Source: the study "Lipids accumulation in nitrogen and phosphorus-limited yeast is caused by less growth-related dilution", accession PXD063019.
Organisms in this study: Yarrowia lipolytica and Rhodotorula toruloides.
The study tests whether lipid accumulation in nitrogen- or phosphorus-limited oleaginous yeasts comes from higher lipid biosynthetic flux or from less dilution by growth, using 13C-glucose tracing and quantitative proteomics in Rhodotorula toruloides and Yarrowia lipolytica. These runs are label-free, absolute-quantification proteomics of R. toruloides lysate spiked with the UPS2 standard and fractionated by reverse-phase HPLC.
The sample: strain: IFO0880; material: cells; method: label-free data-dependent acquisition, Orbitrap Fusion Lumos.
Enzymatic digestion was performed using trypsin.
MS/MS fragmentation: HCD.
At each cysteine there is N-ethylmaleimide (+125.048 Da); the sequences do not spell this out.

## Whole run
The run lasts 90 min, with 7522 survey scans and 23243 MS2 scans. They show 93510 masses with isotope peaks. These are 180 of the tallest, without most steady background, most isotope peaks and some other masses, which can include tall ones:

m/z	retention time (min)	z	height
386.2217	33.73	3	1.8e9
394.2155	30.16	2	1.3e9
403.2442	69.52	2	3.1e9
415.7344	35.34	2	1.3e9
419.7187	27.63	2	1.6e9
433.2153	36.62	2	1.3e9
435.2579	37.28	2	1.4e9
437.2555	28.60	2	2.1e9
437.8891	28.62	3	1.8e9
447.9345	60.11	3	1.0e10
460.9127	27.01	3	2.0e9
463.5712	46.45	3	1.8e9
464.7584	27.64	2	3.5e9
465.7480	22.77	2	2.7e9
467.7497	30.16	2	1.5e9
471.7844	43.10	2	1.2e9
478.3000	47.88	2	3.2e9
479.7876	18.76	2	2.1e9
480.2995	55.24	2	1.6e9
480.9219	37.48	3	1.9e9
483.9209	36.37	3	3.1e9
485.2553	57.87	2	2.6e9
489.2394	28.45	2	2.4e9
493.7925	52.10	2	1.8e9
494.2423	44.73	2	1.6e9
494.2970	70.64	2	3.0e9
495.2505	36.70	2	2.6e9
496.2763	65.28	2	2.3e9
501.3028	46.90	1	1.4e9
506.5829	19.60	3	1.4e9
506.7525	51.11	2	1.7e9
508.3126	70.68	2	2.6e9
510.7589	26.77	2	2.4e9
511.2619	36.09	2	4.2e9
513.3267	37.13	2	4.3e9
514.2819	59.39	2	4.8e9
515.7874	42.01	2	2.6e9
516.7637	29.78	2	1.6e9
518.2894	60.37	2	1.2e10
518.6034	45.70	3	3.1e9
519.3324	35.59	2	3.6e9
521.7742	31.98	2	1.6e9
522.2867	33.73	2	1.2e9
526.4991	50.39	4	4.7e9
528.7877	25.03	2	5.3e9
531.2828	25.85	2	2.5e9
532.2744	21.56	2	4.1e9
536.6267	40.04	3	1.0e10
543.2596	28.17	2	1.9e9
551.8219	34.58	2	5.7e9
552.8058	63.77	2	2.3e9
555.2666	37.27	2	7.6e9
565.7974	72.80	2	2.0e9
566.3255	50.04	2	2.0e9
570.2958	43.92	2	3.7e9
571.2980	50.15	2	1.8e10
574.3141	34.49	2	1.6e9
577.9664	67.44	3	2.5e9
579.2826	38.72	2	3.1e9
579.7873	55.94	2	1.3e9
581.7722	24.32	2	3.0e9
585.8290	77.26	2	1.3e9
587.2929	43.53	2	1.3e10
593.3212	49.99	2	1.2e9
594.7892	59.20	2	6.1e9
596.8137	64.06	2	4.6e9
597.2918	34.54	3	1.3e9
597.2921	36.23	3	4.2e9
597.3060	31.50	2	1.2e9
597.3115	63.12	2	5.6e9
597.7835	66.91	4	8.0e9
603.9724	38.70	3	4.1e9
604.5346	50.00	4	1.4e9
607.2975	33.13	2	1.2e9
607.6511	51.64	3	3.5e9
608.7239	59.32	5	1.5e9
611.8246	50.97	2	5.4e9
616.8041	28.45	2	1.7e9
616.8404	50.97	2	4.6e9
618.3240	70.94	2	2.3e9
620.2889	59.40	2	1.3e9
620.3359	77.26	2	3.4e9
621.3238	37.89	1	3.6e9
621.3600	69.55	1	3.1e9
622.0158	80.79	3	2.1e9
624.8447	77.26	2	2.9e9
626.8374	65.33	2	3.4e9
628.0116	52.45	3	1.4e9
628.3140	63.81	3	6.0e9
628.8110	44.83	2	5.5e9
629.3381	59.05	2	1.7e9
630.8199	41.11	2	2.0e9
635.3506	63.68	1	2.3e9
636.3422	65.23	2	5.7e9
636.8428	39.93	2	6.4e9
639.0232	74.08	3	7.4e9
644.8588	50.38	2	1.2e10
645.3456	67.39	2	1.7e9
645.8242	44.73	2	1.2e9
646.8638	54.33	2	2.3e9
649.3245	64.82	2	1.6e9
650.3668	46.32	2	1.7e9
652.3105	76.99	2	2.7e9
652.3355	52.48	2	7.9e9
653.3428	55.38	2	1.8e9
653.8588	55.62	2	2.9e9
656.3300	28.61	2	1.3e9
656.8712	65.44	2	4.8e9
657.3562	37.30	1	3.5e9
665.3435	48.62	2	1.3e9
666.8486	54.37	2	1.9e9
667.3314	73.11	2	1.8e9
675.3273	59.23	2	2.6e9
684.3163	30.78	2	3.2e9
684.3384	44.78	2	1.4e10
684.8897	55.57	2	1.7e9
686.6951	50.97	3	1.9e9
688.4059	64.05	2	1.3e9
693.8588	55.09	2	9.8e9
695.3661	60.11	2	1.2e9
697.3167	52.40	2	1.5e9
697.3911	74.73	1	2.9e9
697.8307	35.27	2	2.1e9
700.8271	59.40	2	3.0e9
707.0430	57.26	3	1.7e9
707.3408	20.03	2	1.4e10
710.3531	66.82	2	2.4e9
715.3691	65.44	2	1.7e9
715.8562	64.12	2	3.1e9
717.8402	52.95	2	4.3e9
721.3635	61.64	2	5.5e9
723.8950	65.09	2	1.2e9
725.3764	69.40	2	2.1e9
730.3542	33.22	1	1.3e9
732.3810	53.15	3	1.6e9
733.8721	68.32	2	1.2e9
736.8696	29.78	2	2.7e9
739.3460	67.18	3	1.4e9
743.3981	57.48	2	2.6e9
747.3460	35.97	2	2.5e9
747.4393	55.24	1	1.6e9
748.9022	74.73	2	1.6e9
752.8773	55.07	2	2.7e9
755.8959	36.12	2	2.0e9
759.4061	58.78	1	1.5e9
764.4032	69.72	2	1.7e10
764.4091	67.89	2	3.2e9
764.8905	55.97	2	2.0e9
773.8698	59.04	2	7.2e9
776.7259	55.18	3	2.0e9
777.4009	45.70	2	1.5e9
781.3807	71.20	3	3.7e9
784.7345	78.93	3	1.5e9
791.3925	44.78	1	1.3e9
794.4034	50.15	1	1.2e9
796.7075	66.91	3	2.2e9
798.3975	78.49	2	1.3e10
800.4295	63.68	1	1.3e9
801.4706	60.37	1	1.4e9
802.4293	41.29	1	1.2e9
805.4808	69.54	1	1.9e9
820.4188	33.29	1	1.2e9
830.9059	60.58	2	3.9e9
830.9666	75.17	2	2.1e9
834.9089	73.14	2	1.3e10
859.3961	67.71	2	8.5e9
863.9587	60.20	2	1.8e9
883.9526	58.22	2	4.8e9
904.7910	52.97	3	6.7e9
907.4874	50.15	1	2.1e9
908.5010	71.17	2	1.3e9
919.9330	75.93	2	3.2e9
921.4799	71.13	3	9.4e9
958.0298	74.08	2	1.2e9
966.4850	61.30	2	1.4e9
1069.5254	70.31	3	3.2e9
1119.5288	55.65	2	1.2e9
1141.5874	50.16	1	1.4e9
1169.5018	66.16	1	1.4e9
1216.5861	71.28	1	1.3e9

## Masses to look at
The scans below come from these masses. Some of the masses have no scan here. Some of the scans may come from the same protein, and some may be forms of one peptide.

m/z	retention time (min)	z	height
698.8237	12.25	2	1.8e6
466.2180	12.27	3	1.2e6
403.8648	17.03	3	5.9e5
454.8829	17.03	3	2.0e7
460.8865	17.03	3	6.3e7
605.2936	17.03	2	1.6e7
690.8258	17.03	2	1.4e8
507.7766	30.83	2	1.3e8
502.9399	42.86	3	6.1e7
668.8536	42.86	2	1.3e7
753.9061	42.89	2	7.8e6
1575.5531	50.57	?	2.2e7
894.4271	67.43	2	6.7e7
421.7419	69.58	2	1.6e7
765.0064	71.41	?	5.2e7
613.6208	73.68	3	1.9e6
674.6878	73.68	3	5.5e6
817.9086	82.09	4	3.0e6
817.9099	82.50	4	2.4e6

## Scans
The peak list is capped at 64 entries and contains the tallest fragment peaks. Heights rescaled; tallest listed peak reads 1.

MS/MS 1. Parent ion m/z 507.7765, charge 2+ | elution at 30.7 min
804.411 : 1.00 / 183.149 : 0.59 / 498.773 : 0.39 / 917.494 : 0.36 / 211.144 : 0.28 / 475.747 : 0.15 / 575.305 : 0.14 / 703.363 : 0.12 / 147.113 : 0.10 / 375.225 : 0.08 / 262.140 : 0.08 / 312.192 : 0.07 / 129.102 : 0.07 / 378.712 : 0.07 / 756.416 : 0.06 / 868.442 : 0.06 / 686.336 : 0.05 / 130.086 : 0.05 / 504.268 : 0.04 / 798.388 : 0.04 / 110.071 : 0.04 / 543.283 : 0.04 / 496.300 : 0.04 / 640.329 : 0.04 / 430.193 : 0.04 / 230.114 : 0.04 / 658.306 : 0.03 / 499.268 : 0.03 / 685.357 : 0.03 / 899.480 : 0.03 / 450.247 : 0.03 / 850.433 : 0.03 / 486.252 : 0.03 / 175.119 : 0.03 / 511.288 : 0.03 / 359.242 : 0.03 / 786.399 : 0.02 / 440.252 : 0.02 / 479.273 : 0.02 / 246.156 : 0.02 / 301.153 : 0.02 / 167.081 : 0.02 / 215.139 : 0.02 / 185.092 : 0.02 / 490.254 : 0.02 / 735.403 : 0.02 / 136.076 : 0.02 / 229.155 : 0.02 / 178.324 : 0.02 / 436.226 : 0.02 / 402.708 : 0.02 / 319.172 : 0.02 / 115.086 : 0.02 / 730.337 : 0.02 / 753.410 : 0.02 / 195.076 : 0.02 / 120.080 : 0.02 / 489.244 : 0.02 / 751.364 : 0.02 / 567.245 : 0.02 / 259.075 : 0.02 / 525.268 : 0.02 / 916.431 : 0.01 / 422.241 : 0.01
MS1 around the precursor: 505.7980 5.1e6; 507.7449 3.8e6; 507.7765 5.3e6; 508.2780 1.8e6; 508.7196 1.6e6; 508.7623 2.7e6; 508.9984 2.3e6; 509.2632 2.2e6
Ranking: {"PLTQAELDK": "very high, 99%"}
Source protein: Uncharacterized protein (FGENESH: predicted gene_2.99, A0A0K3C5S7)
Fragment annotation: {"129.102": "y1-H2O", "130.086": "y1-NH3", "147.113": "y1", "183.149": "a2", "211.144": "b2", "215.139": "int LT", "230.114": "int TQ", "262.140": "y2", "301.153": "int TQA", "312.192": "b3", "375.225": "y3", "402.708": "y7(2+)", "422.241": "b4-H2O", "430.193": "int TQAE", "440.252": "b4", "450.247": "y8-H2O(2+)", "486.252": "y4-H2O", "498.773": "p-H2O(2+)", "499.268": "p-NH3(2+)", "504.268": "y4", "511.288": "b5", "575.305": "y5", "640.329": "b6", "685.357": "y6-H2O", "686.336": "y6-NH3", "703.363": "y6", "735.403": "b7-H2O", "753.410": "b7", "786.399": "y7-H2O", "804.411": "y7", "850.433": "b8-H2O", "868.442": "b8", "899.480": "y8-H2O", "917.494": "y8"}

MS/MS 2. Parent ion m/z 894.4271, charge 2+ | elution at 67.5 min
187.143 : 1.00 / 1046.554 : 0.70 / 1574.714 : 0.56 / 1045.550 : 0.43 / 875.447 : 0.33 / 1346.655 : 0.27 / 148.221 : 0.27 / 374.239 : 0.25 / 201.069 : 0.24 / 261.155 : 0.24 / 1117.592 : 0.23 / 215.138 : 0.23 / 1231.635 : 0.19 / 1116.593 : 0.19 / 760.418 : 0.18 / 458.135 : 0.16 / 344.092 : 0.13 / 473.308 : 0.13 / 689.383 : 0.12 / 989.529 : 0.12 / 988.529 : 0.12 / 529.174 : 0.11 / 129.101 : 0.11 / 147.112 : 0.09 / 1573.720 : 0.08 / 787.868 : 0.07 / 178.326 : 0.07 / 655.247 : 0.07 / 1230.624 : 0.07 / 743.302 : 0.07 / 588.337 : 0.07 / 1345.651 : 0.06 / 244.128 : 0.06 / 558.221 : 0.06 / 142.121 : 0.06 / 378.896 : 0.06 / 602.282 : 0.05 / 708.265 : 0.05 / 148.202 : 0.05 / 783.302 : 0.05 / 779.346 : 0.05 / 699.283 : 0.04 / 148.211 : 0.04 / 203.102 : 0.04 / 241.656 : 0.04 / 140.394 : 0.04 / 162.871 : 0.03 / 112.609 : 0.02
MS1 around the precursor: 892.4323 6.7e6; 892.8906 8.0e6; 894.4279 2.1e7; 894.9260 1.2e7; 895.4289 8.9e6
Ranking: {"TICDNAGLDATDVLNK": "very high, 99%"}
Source protein: T-complex protein 1 subunit eta (RHTO0S_23e01090g, A0A061BGP6)
Fragment annotation: {"129.101": "y1-H2O", "147.112": "y1", "187.143": "a2", "215.138": "b2", "244.128": "y2-NH3", "261.155": "y2", "344.092": "int CD", "374.239": "y3", "458.135": "int CDN", "473.308": "y4", "529.174": "int CDNA", "558.221": "b4", "588.337": "y5", "655.247": "b5-NH3", "689.383": "y6", "743.302": "b6", "760.418": "y7", "783.302": "b7-NH3", "875.447": "y8", "988.529": "y9", "989.529": "y9 isotope", "1045.550": "y10", "1116.593": "y11", "1117.592": "y11 isotope", "1230.624": "y12", "1345.651": "y13", "1573.720": "y14"}

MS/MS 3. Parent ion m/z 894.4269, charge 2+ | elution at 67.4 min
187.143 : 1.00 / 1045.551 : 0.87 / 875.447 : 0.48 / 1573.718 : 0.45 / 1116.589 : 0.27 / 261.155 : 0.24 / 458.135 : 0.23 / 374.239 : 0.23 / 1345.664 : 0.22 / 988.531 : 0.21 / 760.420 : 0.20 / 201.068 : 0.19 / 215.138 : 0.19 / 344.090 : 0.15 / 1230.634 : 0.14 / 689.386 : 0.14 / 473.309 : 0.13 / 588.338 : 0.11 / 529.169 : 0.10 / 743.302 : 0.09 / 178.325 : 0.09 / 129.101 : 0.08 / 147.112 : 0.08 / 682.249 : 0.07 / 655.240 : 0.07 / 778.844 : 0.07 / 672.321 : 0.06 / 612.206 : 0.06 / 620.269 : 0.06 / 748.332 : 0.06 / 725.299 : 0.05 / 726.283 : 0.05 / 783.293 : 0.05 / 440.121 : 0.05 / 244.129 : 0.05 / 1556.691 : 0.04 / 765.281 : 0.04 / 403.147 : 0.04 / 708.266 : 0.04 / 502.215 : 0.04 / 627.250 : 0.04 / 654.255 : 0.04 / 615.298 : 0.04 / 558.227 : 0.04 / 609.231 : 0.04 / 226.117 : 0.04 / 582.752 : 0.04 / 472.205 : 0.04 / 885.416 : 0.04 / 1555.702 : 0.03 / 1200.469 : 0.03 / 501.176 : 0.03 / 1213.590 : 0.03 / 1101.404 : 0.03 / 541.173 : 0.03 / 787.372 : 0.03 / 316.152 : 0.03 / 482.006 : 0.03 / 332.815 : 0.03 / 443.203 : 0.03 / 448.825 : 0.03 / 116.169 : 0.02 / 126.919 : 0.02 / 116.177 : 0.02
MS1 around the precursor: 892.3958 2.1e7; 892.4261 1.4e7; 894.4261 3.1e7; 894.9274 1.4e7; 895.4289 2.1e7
Same precursor as scan 2 and at about the same time. Shared peaks include scan 2's y7, y8, y9, y10, y11, y12, y13 and y14.
Ranking: {"TICDNAGLDATDVLNK": "very high, 99%"}
Source protein: T-complex protein 1 subunit eta (RHTO0S_23e01090g, A0A061BGP6)
Fragment annotation: {"129.101": "y1-H2O", "147.112": "y1", "187.143": "a2", "215.138": "b2", "244.129": "y2-NH3", "261.155": "y2", "316.152": "int TDV", "344.090": "int CD", "374.239": "y3", "403.147": "int DATD", "443.203": "b3", "458.135": "int CDN", "473.309": "y4", "529.169": "int CDNA", "558.227": "b4", "588.338": "y5", "654.255": "b5-H2O", "655.240": "b5-NH3", "689.386": "y6", "725.299": "b6-H2O", "726.283": "b6-NH3", "743.302": "b6", "760.420": "y7", "778.844": "y14-NH3(2+)", "783.293": "b7-NH3", "787.372": "y14(2+)", "875.447": "y8", "885.416": "p-H2O(2+)", "988.531": "y9", "1045.551": "y10", "1116.589": "y11", "1213.590": "y12-NH3", "1230.634": "y12", "1345.664": "y13", "1555.702": "y14-H2O", "1556.691": "y14-NH3", "1573.718": "y14"}

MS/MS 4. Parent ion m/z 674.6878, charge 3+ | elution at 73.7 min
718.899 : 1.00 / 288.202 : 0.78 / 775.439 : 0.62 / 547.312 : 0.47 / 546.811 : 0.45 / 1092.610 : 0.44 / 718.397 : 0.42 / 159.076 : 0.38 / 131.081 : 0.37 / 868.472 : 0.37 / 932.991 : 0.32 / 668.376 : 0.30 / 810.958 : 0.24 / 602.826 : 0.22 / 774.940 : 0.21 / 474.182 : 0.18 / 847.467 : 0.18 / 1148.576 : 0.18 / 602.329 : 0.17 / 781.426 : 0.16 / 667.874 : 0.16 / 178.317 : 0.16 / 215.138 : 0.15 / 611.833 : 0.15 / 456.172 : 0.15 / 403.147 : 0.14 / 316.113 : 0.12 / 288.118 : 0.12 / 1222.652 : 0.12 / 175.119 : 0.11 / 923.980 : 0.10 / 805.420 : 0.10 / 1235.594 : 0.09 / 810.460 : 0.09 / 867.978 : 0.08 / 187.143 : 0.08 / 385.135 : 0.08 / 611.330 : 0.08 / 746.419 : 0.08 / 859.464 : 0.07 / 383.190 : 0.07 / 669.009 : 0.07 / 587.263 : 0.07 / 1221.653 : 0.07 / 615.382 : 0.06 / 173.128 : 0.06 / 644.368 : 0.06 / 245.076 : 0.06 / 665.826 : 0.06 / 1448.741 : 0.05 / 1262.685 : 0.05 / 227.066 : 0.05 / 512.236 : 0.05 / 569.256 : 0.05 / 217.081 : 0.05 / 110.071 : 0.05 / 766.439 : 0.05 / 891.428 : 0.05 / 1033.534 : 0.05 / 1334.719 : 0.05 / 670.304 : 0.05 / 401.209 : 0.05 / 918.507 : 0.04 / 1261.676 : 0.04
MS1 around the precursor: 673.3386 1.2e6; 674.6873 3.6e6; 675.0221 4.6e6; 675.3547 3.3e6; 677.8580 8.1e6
Ranking: {"SAEDALTLEPTLHQLDIR": "very high, 99%"}
Source protein: Uncharacterized protein (FGENESH: predicted gene_2.99, A0A0K3C5S7)
Fragment annotation: {"110.071": "immonium H", "131.081": "a2", "159.076": "b2", "175.119": "y1", "187.143": "int LT-CO", "215.138": "int LT", "217.081": "int ED-CO", "227.066": "int ED-H2O", "245.076": "int ED", "288.118": "b3", "288.202": "y2", "316.113": "int AED", "385.135": "b4-H2O", "403.147": "b4", "456.172": "b5-H2O", "474.182": "b5", "546.811": "y9(2+)", "547.312": "y9(2+) isotope", "569.256": "b6-H2O", "587.263": "b6", "602.329": "y10-H2O(2+)", "602.826": "y10-NH3(2+)", "611.330": "y10(2+)", "644.368": "y5", "667.874": "y11(2+)", "669.009": "p-NH3(3+)", "670.304": "b7-H2O", "718.397": "y12(2+)", "774.940": "y13(2+)", "781.426": "y6", "810.460": "y14(2+)", "859.464": "y15-NH3(2+)", "867.978": "y15(2+)", "923.980": "y16-NH3(2+)", "1092.610": "y9", "1221.653": "y10", "1334.719": "y11"}

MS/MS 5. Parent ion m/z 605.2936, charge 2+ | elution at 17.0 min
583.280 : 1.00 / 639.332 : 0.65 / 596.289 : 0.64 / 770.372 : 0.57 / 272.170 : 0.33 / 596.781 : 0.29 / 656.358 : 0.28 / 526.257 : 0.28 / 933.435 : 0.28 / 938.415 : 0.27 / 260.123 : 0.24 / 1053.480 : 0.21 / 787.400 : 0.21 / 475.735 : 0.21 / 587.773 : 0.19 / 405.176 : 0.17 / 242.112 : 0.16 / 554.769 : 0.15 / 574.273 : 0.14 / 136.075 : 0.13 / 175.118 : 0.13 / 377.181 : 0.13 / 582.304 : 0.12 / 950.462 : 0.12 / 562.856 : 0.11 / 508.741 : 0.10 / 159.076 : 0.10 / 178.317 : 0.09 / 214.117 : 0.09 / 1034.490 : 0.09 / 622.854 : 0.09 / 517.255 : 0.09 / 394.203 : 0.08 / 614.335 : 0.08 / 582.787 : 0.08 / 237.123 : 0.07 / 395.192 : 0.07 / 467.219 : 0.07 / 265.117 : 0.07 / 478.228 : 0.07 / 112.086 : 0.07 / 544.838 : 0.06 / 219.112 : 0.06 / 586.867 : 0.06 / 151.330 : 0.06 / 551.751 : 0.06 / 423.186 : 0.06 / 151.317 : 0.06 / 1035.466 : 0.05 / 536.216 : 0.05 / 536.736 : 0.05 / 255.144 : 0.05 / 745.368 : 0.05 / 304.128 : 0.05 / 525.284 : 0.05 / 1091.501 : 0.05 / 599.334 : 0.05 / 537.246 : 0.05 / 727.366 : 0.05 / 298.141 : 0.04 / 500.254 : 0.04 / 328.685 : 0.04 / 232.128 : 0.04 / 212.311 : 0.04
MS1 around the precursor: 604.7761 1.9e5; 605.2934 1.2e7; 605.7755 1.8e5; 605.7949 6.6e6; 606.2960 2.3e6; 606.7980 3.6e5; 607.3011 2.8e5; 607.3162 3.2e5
Ranking: {"TGTYMGGNRPR": "very high, 99%"}
Source protein: BY PROTMAP: gi|472583004|gb|EMS20666.1| Hyaluronan/mRNA-binding protein [Rhodosporidium toruloides NP11] gi|647396661|emb|CDR39100.1| RHTO0S04e01288g1_1 [Rhodosporidium toruloides] (FGENESH: predicted gene_9.307, A0A0K3CKW4)
Fragment annotation: {"112.086": "immonium R-NH3", "136.075": "immonium Y", "159.076": "b2", "175.118": "y1", "232.128": "a3", "237.123": "int TY-CO", "242.112": "b3-H2O", "255.144": "y2-NH3", "260.123": "b3", "265.117": "int TY", "272.170": "y2", "328.685": "y6(2+)", "394.203": "y7(2+)", "395.192": "a4", "405.176": "b4-H2O", "423.186": "b4", "467.219": "y8-NH3(2+)", "475.735": "y8(2+)", "517.255": "y9-H2O(2+)", "525.284": "y4-NH3", "526.257": "y9(2+)", "536.216": "b5-H2O", "554.769": "y10(2+)", "582.304": "y5-NH3", "596.289": "p-H2O(2+)", "596.781": "p-NH3(2+)", "599.334": "y5", "639.332": "y6-NH3", "656.358": "y6", "770.372": "y7-NH3", "787.400": "y7", "933.435": "y8-NH3", "938.415": "b9", "950.462": "y8", "1034.490": "y9-NH3", "1035.466": "b10", "1091.501": "y10-NH3"}

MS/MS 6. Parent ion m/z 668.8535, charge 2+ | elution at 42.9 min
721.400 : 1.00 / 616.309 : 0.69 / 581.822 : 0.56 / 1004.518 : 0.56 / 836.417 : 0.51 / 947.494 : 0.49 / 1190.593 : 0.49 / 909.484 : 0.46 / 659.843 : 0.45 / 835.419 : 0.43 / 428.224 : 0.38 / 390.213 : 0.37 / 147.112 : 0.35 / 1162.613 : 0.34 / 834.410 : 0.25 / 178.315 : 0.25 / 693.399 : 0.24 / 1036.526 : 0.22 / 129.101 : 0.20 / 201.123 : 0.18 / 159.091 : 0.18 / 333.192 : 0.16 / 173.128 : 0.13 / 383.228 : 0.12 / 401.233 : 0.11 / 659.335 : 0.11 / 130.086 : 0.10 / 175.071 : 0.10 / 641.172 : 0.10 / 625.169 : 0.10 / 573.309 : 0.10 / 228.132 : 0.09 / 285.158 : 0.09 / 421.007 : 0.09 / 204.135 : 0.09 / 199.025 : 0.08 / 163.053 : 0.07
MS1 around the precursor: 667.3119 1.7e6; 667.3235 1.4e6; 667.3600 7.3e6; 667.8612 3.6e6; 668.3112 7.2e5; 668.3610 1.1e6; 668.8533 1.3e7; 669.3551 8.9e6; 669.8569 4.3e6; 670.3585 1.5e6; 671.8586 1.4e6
Ranking: {"SSPRPPVPEGWK": "very high, 99%"}
Source protein: Uncharacterized protein (FGENESH: predicted gene_2.99, A0A0K3C5S7)
Fragment annotation: {"129.101": "y1-H2O", "130.086": "y1-NH3", "147.112": "y1", "159.091": "immonium W", "175.071": "b2", "333.192": "y2", "390.213": "y3", "428.224": "b4", "573.309": "y10-NH3(2+)", "581.822": "y10(2+)", "616.309": "y5", "659.843": "p-H2O(2+)", "693.399": "a7", "721.400": "b7", "909.484": "y8", "947.494": "b9", "1004.518": "b10", "1190.593": "b11"}

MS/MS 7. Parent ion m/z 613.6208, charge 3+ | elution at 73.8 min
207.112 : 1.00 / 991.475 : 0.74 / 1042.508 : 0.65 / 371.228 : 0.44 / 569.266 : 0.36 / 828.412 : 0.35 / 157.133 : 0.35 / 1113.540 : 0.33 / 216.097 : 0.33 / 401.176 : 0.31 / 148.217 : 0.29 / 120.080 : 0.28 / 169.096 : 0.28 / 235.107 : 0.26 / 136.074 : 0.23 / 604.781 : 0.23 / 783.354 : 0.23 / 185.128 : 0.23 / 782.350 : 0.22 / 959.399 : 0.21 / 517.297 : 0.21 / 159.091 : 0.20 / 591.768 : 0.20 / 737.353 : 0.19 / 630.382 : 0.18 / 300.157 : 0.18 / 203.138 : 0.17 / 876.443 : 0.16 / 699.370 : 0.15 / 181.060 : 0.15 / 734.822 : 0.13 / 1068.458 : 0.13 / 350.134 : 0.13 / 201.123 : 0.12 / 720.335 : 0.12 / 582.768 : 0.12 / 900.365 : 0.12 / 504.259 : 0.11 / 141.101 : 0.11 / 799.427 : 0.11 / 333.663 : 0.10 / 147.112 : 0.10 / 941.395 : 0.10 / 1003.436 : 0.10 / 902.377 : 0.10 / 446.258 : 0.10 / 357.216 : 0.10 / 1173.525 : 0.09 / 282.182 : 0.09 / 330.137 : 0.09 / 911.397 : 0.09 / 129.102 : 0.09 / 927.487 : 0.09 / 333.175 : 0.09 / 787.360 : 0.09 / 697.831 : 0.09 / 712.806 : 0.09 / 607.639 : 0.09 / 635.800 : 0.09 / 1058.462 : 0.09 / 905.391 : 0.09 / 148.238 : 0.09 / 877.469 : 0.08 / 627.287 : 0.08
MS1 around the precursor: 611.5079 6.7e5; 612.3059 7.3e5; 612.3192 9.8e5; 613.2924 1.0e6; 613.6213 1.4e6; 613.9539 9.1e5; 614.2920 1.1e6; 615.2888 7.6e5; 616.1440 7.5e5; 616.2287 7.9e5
Ranking: {"SQNAPAPAVTDSSAFPALA, carrying an aluminium ion in place of three protons (+23.958 Da) at an undetermined site": "high, 90%"}
Source protein: BY PROTMAP: gi|472583004|gb|EMS20666.1| Hyaluronan/mRNA-binding protein [Rhodosporidium toruloides NP11] gi|647396661|emb|CDR39100.1| RHTO0S04e01288g1_1 [Rhodosporidium toruloides] (FGENESH: predicted gene_9.307, A0A0K3CKW4)
Fragment annotation: {"120.080": "immonium F", "185.128": "y2-H2O", "203.138": "y2", "216.097": "b2", "282.182": "int PAL", "330.137": "b3", "371.228": "y4", "401.176": "b4", "569.266": "b6", "720.335": "b8-NH3", "737.353": "b8", "902.377": "y9", "1003.436": "y10", "1058.462": "b11-H2O", "1173.525": "y12"}

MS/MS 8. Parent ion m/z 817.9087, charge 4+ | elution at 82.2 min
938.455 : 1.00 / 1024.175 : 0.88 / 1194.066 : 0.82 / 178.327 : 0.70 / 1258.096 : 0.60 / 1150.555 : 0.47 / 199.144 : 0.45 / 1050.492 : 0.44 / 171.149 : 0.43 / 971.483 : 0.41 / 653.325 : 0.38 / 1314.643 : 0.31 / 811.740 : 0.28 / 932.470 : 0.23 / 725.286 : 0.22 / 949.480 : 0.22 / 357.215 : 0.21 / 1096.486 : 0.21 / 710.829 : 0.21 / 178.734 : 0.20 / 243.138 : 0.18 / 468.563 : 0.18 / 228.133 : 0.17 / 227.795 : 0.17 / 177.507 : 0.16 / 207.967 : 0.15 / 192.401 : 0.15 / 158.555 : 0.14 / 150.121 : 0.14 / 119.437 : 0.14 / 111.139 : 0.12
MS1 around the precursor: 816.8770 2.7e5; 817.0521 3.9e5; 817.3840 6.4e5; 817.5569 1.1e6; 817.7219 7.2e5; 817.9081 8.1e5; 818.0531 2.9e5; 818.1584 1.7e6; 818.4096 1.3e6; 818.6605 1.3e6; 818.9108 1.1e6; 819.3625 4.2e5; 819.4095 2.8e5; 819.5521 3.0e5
Ranking: {"VVSAVGGAIQSTVSDLRPEHLGTCDVFEEK": "high, 90%"}
Source protein: T-complex protein 1 subunit eta (RHTO0S_23e01090g, A0A061BGP6)
Fragment annotation: {"171.149": "a2", "199.144": "b2", "228.133": "int AVG", "357.215": "b4", "938.455": "y25(3+)", "971.483": "y26(3+)", "1024.175": "y28(3+)", "1050.492": "y17(2+)", "1150.555": "y19(2+)", "1194.066": "y20(2+)", "1258.096": "y21(2+)", "1314.643": "y22(2+)"}

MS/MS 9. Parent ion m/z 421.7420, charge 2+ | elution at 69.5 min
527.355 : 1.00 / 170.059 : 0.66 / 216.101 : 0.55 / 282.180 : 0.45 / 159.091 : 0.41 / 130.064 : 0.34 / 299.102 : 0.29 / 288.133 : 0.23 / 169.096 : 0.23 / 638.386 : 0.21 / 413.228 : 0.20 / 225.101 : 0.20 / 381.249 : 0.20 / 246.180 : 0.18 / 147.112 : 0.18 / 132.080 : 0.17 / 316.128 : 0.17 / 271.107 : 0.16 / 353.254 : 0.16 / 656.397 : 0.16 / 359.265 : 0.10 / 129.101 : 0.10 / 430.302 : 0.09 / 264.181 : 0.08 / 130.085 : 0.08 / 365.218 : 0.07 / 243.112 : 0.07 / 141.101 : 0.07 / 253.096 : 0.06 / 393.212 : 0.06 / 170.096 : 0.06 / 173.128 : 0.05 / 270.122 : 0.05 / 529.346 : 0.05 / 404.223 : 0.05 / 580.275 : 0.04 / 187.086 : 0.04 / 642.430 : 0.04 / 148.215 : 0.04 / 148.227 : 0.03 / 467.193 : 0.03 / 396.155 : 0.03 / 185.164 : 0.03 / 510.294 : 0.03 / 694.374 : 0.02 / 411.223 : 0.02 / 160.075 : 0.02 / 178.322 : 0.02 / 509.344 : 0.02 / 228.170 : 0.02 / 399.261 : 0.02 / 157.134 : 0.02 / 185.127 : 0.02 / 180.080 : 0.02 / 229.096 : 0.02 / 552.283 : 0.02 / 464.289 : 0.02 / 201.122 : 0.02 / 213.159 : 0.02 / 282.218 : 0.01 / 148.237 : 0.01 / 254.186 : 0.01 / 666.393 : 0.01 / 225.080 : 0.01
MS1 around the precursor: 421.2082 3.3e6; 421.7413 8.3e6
Ranking: {"WEPALVK": "very high, 99%"}
Source protein: T-complex protein 1 subunit eta (RHTO0S_23e01090g, A0A061BGP6)
Fragment annotation: {"129.101": "y1-H2O", "130.085": "y1-NH3", "147.112": "y1", "159.091": "immonium W", "228.170": "y2-H2O", "246.180": "y2", "264.181": "y5(2+)", "282.180": "int PAL", "288.133": "a2", "316.128": "b2", "359.265": "y3", "381.249": "int PALV", "411.223": "int EPAL", "413.228": "p-NH3(2+)", "430.302": "y4", "527.355": "y5", "638.386": "y6-H2O", "656.397": "y6"}

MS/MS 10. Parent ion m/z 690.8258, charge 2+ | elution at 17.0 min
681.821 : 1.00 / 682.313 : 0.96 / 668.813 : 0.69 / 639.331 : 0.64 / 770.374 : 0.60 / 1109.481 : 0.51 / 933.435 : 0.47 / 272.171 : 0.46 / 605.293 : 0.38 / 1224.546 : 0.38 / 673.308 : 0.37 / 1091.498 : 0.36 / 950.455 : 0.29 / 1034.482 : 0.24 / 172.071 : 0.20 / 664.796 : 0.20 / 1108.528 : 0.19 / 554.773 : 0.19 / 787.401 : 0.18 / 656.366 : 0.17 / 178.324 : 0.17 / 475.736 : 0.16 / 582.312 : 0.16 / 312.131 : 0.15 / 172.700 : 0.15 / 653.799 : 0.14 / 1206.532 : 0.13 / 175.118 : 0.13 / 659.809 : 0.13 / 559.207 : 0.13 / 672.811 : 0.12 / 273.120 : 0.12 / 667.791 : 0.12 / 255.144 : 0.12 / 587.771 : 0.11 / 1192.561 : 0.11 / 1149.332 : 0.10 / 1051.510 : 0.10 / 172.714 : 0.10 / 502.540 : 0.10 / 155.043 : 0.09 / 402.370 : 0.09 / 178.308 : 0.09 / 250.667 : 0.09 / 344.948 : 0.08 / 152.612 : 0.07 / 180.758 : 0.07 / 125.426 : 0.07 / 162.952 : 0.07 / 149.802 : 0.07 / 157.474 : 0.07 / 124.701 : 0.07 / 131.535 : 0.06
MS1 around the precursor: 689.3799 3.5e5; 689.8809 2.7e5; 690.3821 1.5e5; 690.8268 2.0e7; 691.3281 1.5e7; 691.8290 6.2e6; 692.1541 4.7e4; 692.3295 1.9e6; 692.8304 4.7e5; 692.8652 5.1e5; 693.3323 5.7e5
Against scan 5, the neutral mass is about 171.06 Da heavier. The two peak together, so the shorter may have broken off the longer in the ion source. Shared peaks include scan 5's y1, y2, y6, y7, y8, y8(2+) and y10(2+). Moved by the same mass: scan 5's b9 to 1109.481 (b11 here), b10 to 1206.532 (b12 here).
Ranking: {"GNTGTYMGGNRPR": "very high, 99%"}
Source protein: BY PROTMAP: gi|472583004|gb|EMS20666.1| Hyaluronan/mRNA-binding protein [Rhodosporidium toruloides NP11] gi|647396661|emb|CDR39100.1| RHTO0S04e01288g1_1 [Rhodosporidium toruloides] (FGENESH: predicted gene_9.307, A0A0K3CKW4)
Fragment annotation: {"155.043": "b2-NH3", "172.071": "b2", "175.118": "y1", "255.144": "y2-NH3", "272.171": "y2", "273.120": "b3", "312.131": "b4-H2O", "475.736": "y8(2+)", "554.773": "y10(2+)", "582.312": "y5-NH3", "605.293": "y11(2+)", "639.331": "y6-NH3", "653.799": "y12-NH3(2+)", "656.366": "y6", "681.821": "p-H2O(2+)", "682.313": "p-NH3(2+)", "770.374": "y7-NH3", "787.401": "y7", "933.435": "y8-NH3", "950.455": "y8", "1034.482": "y9-NH3", "1051.510": "y9", "1091.498": "y10-NH3", "1108.528": "y10", "1109.481": "b11", "1192.561": "y11-NH3", "1206.532": "b12"}

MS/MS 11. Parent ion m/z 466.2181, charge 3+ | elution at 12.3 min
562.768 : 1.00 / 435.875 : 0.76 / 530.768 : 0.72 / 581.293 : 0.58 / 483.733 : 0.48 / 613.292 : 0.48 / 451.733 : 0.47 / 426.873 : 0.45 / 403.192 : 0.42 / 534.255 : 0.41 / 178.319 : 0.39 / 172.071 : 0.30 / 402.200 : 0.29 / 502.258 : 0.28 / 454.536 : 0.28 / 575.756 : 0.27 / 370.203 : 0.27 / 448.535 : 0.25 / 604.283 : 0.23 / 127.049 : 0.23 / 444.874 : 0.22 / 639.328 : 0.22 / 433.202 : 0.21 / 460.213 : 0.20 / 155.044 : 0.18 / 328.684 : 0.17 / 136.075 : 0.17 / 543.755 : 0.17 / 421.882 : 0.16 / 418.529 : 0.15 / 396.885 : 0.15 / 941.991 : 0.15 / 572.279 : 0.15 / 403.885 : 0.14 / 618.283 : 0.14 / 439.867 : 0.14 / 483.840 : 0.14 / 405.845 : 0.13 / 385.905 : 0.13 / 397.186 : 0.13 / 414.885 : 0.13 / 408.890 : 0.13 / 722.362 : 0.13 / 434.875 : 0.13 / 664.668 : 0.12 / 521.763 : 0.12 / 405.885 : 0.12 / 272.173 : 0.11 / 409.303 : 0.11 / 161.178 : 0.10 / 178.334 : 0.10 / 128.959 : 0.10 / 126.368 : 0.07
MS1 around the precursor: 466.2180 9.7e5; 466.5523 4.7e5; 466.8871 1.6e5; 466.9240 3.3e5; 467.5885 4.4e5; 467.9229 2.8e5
Relative to scan 10, this peptide measures about 16.00 Da heavier. Recurring here: that scan's b2 and y2. Moved by the same mass, divided by the ion's charge: that scan's y8(2+) to 483.733, y10(2+) to 562.768, y11(2+) to 613.292.
Ranking: {"GNTGTYM[Oxidation]GGNRPR": "very high, 99%"}
Source protein: BY PROTMAP: gi|472583004|gb|EMS20666.1| Hyaluronan/mRNA-binding protein [Rhodosporidium toruloides NP11] gi|647396661|emb|CDR39100.1| RHTO0S04e01288g1_1 [Rhodosporidium toruloides] (FGENESH: predicted gene_9.307, A0A0K3CKW4)
Fragment annotation: {"136.075": "immonium Y", "155.044": "b2-NH3", "172.071": "b2", "272.173": "y2", "328.684": "y6(2+)", "370.203": "y7-CH4SO(2+)", "402.200": "y7(2+)", "451.733": "y8-CH4SO(2+)", "460.213": "p-H2O(3+)", "483.733": "y8(2+)", "502.258": "y9-CH4SO(2+)", "530.768": "y10-CH4SO(2+)", "534.255": "y9(2+)", "562.768": "y10(2+)", "581.293": "y11-CH4SO(2+)", "604.283": "y11-H2O(2+)", "613.292": "y11(2+)", "639.328": "y6-NH3"}

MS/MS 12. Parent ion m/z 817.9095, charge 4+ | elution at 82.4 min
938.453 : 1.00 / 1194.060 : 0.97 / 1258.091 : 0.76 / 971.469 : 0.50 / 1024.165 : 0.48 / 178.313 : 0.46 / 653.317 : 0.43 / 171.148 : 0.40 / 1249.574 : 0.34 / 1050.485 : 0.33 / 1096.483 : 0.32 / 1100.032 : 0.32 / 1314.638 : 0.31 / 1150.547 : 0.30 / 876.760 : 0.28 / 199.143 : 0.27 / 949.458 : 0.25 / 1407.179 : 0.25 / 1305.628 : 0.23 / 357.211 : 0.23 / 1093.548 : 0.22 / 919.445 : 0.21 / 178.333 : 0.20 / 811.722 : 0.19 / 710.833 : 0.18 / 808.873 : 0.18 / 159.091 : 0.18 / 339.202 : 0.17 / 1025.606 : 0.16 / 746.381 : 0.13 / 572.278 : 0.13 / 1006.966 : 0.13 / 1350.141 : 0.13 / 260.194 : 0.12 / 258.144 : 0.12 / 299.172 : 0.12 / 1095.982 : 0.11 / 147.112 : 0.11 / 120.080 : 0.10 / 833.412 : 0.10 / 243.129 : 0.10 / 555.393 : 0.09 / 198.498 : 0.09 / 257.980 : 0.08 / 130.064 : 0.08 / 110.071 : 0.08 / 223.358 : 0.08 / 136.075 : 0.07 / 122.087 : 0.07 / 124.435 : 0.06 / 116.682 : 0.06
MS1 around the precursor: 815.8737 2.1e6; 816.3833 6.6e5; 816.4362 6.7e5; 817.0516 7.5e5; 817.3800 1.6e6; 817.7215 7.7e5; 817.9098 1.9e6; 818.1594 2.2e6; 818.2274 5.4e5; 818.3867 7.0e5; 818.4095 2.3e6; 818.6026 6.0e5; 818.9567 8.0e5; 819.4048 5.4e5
Same precursor as scan 8 and at about the same time. Shared peaks include scan 8's y17(2+), y19(2+), y20(2+), y21(2+), y22(2+), y25(3+), y26(3+) and y28(3+).
Ranking: {"VVSAVGGAIQSTVSDLRPEHLGTCDVFEEK": "high, 90%"}
Source protein: T-complex protein 1 subunit eta (RHTO0S_23e01090g, A0A061BGP6)
Fragment annotation: {"110.071": "immonium H", "120.080": "immonium F", "147.112": "y1", "171.148": "a2", "199.143": "b2", "258.144": "y2-H2O", "299.172": "int GGAI", "339.202": "b4-H2O", "357.211": "b4", "876.760": "y22(3+)", "919.445": "y24(3+)", "938.453": "y25(3+)", "949.458": "y15(2+)", "971.469": "y26(3+)", "1006.966": "y16(2+)", "1024.165": "y28(3+)", "1050.485": "y17(2+)", "1100.032": "y18(2+)", "1150.547": "y19(2+)", "1194.060": "y20(2+)", "1249.574": "y21-NH3(2+)", "1258.091": "y21(2+)", "1305.628": "y22-H2O(2+)", "1314.638": "y22(2+)", "1350.141": "y23(2+)", "1407.179": "y25(2+)"}

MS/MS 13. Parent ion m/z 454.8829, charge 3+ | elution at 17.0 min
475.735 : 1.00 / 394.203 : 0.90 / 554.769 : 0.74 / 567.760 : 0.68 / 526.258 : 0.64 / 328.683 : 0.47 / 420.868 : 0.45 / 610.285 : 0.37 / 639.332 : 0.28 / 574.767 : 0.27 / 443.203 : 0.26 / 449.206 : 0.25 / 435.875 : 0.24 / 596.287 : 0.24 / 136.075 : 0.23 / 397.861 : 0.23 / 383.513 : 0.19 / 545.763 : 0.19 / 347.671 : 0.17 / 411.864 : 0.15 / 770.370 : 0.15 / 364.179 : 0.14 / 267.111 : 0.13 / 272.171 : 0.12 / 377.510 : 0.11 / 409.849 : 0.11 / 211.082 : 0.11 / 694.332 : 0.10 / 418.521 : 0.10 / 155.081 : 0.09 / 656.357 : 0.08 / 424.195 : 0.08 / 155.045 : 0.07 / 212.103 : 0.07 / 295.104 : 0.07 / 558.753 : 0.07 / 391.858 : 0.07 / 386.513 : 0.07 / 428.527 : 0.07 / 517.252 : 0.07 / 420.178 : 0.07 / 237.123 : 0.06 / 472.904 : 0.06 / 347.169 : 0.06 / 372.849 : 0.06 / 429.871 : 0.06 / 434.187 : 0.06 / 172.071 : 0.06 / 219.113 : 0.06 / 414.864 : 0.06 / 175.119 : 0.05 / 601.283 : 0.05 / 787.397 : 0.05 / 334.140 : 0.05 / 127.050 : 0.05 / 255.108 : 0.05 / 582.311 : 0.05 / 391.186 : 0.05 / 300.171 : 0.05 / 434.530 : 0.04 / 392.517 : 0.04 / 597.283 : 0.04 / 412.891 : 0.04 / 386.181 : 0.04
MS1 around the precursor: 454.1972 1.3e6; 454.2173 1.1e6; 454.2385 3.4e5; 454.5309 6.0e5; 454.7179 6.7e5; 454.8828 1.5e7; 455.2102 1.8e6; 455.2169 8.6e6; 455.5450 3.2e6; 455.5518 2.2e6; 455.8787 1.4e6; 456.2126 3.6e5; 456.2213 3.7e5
Against scan 10, this peptide measures about 18.01 Da lighter. Shared peaks include that scan's b2, y1, y2, y6, y7, y8(2+) and y10(2+). Shifted by that mass, divided by the ion's charge: that scan's b3 to 255.108, y11(2+) to 596.287.
Ranking: {"GNT[Dehydrated]GTYMGGNRPR": "moderate, 80%", "GNTGT[Dehydrated]YMGGNRPR": "very low, 10%"}
Source protein: BY PROTMAP: gi|472583004|gb|EMS20666.1| Hyaluronan/mRNA-binding protein [Rhodosporidium toruloides NP11] gi|647396661|emb|CDR39100.1| RHTO0S04e01288g1_1 [Rhodosporidium toruloides] (FGENESH: predicted gene_9.307, A0A0K3CKW4)
Fragment annotation (top candidate): {"136.075": "immonium Y", "155.045": "b2-NH3", "172.071": "b2", "175.119": "y1", "255.108": "b3", "272.171": "y2", "295.104": "b4-NH3", "300.171": "y5(2+)", "328.683": "y6(2+)", "394.203": "y7(2+)", "397.861": "y11(3+)", "435.875": "y12(3+)", "449.206": "p-NH3(3+)", "475.735": "y8(2+)", "517.252": "y9-H2O(2+)", "526.258": "y9(2+)", "545.763": "y10-H2O(2+)", "554.769": "y10(2+)", "582.311": "y5-NH3", "596.287": "y11(2+)", "639.332": "y6-NH3", "656.357": "y6", "770.370": "y7-NH3", "787.397": "y7"}

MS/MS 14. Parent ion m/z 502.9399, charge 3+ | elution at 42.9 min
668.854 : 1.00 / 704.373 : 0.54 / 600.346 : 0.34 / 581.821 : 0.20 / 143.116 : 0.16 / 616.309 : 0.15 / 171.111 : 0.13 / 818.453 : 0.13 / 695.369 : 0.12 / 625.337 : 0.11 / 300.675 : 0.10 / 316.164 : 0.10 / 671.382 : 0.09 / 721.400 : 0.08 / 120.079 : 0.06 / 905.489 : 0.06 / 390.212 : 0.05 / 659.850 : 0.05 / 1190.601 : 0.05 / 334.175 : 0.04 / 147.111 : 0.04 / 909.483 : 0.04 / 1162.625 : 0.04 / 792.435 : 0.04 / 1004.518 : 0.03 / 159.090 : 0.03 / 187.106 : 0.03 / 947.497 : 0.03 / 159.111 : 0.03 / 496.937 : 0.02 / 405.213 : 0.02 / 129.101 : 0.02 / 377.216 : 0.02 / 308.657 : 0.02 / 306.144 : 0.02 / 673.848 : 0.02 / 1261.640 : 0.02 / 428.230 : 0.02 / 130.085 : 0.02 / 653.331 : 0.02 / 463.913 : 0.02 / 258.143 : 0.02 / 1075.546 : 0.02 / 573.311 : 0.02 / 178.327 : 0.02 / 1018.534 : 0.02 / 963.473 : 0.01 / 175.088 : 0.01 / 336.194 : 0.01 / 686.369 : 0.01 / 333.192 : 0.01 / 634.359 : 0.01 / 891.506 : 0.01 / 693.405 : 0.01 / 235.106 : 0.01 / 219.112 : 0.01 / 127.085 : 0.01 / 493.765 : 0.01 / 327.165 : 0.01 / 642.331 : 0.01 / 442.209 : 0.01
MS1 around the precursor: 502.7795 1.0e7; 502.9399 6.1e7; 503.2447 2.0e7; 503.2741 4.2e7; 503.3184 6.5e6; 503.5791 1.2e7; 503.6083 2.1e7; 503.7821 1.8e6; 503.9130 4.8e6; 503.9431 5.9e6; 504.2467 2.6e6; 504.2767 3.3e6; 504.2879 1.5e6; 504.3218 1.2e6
Compared with scan 6, this peptide measures about 170.11 Da heavier. The two peak together, so the shorter may have broken off the longer in the ion source. Shared peaks include scan 6's y1, y2, y3, y5, y8 and y10(2+). Moved by the same mass: scan 6's b7 to 891.506 (b9 here).
Ranking: {"VASSPRPPVPEGWK": "very high, 99%"}
Source protein: Uncharacterized protein (FGENESH: predicted gene_2.99, A0A0K3C5S7)
Fragment annotation: {"129.101": "y1-H2O", "130.085": "y1-NH3", "143.116": "a2", "147.111": "y1", "159.090": "immonium W", "171.111": "b2", "258.143": "b3", "308.657": "y5(2+)", "316.164": "y2-NH3", "327.165": "b4-H2O", "333.192": "y2", "390.212": "y3", "496.937": "p-H2O(3+)", "573.311": "y10-NH3(2+)", "581.821": "y10(2+)", "616.309": "y5", "625.337": "y11(2+)", "659.850": "y12-H2O(2+)", "668.854": "y12(2+)", "695.369": "y13-H2O(2+)", "704.373": "y13(2+)", "792.435": "b8", "891.506": "b9", "909.483": "y8", "1162.625": "y10"}

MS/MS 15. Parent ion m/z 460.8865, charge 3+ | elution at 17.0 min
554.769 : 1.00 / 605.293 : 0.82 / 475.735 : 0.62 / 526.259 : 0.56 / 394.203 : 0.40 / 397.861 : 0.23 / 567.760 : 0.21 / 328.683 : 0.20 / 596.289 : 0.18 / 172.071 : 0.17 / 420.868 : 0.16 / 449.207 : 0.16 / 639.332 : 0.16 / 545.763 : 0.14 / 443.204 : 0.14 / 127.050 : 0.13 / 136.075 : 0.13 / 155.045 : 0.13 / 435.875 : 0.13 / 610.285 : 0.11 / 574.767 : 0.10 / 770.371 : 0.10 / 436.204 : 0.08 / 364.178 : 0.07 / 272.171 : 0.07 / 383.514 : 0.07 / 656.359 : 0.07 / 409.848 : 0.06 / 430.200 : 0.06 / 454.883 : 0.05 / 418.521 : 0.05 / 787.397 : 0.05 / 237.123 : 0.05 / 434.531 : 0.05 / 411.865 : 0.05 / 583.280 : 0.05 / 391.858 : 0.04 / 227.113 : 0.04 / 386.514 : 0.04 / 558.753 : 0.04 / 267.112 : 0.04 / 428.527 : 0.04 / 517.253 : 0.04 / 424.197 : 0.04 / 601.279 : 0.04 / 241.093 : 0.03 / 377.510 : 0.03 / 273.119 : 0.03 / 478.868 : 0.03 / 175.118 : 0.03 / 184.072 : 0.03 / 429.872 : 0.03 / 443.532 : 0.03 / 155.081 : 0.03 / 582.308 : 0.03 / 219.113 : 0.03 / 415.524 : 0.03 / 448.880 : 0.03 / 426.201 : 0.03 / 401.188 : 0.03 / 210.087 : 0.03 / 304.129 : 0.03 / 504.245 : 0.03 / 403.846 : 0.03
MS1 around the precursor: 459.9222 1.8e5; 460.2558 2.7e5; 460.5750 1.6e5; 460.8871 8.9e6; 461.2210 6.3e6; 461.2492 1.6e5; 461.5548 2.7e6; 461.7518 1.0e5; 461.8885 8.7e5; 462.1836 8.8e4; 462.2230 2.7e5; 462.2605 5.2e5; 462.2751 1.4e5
The same neutral mass as scan 10, in a different charge state and at about the same time. The peaks in common include that scan's b3, y1, y2, y6, y7, y8(2+), y10(2+) and y11(2+).
Ranking: {"GNTGTYMGGNRPR": "very high, 99%"}
Source protein: BY PROTMAP: gi|472583004|gb|EMS20666.1| Hyaluronan/mRNA-binding protein [Rhodosporidium toruloides NP11] gi|647396661|emb|CDR39100.1| RHTO0S04e01288g1_1 [Rhodosporidium toruloides] (FGENESH: predicted gene_9.307, A0A0K3CKW4)
Fragment annotation: {"136.075": "immonium Y", "155.045": "b2-NH3", "172.071": "b2", "175.118": "y1", "272.171": "y2", "273.119": "b3", "328.683": "y6(2+)", "394.203": "y7(2+)", "454.883": "p-H2O(3+)", "475.735": "y8(2+)", "517.253": "y9-H2O(2+)", "526.259": "y9(2+)", "545.763": "y10-H2O(2+)", "554.769": "y10(2+)", "582.308": "y5-NH3", "596.289": "y11-H2O(2+)", "605.293": "y11(2+)", "639.332": "y6-NH3", "656.359": "y6", "770.371": "y7-NH3", "787.397": "y7"}

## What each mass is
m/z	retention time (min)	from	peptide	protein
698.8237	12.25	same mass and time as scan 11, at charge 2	GNTGTYM[Oxidation]GGNRPR	BY PROTMAP: gi|472583004|gb|EMS20666.1| Hyaluronan/mRNA-binding protein [Rhodosporidium toruloides NP11] gi|647396661|emb|CDR39100.1| RHTO0S04e01288g1_1 [Rhodosporidium toruloides] (A0A0K3CKW4)
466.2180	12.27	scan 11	GNTGTYM[Oxidation]GGNRPR	BY PROTMAP: gi|472583004|gb|EMS20666.1| Hyaluronan/mRNA-binding protein [Rhodosporidium toruloides NP11] gi|647396661|emb|CDR39100.1| RHTO0S04e01288g1_1 [Rhodosporidium toruloides] (A0A0K3CKW4)
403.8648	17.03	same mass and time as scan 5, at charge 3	TGTYMGGNRPR	BY PROTMAP: gi|472583004|gb|EMS20666.1| Hyaluronan/mRNA-binding protein [Rhodosporidium toruloides NP11] gi|647396661|emb|CDR39100.1| RHTO0S04e01288g1_1 [Rhodosporidium toruloides] (A0A0K3CKW4)
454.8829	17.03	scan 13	GNT[Dehydrated]GTYMGGNRPR (site uncertain)	BY PROTMAP: gi|472583004|gb|EMS20666.1| Hyaluronan/mRNA-binding protein [Rhodosporidium toruloides NP11] gi|647396661|emb|CDR39100.1| RHTO0S04e01288g1_1 [Rhodosporidium toruloides] (A0A0K3CKW4)
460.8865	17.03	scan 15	GNTGTYMGGNRPR	BY PROTMAP: gi|472583004|gb|EMS20666.1| Hyaluronan/mRNA-binding protein [Rhodosporidium toruloides NP11] gi|647396661|emb|CDR39100.1| RHTO0S04e01288g1_1 [Rhodosporidium toruloides] (A0A0K3CKW4)
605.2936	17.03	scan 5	TGTYMGGNRPR	BY PROTMAP: gi|472583004|gb|EMS20666.1| Hyaluronan/mRNA-binding protein [Rhodosporidium toruloides NP11] gi|647396661|emb|CDR39100.1| RHTO0S04e01288g1_1 [Rhodosporidium toruloides] (A0A0K3CKW4)
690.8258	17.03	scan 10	GNTGTYMGGNRPR	BY PROTMAP: gi|472583004|gb|EMS20666.1| Hyaluronan/mRNA-binding protein [Rhodosporidium toruloides NP11] gi|647396661|emb|CDR39100.1| RHTO0S04e01288g1_1 [Rhodosporidium toruloides] (A0A0K3CKW4)
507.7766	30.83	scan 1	PLTQAELDK	Uncharacterized protein (A0A0K3C5S7)
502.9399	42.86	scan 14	VASSPRPPVPEGWK	Uncharacterized protein (A0A0K3C5S7)
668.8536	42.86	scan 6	SSPRPPVPEGWK	Uncharacterized protein (A0A0K3C5S7)
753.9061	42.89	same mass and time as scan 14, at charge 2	VASSPRPPVPEGWK	Uncharacterized protein (A0A0K3C5S7)
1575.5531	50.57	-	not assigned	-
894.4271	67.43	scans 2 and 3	TICDNAGLDATDVLNK	T-complex protein 1 subunit eta (A0A061BGP6)
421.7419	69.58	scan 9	WEPALVK	T-complex protein 1 subunit eta (A0A061BGP6)
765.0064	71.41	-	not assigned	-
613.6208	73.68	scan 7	SQNAPAPAVTDSSAFPALA plus an aluminium ion in place of three protons (+23.958 Da), site not determined	BY PROTMAP: gi|472583004|gb|EMS20666.1| Hyaluronan/mRNA-binding protein [Rhodosporidium toruloides NP11] gi|647396661|emb|CDR39100.1| RHTO0S04e01288g1_1 [Rhodosporidium toruloides] (A0A0K3CKW4)
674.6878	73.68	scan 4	SAEDALTLEPTLHQLDIR	Uncharacterized protein (A0A0K3C5S7)
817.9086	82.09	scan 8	VVSAVGGAIQSTVSDLRPEHLGTCDVFEEK	T-complex protein 1 subunit eta (A0A061BGP6)
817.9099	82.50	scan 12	VVSAVGGAIQSTVSDLRPEHLGTCDVFEEK	T-complex protein 1 subunit eta (A0A061BGP6)

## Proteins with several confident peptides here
- Scans 1, 4, 6 and 14: 4 peptides of Uncharacterized protein (FGENESH: predicted gene_2.99, A0A0K3C5S7). These scans cover residues 315-328, 541-558 and 639-647 of its 744 residues.
- Scans 2, 3, 8, 9 and 12: 3 peptides of T-complex protein 1 subunit eta (RHTO0S_23e01090g, A0A061BGP6). These scans cover residues 330-359, 456-471 and 510-516 of its 565 residues.
- Scans 5, 7, 10, 11, 13 and 15: 3 peptides of BY PROTMAP: gi|472583004|gb|EMS20666.1| Hyaluronan/mRNA-binding protein [Rhodosporidium toruloides NP11] gi|647396661|emb|CDR39100.1| RHTO0S04e01288g1_1 [Rhodosporidium toruloides] (FGENESH: predicted gene_9.307, A0A0K3CKW4). These scans cover residues 103-115 and 308-326 of its 326 residues.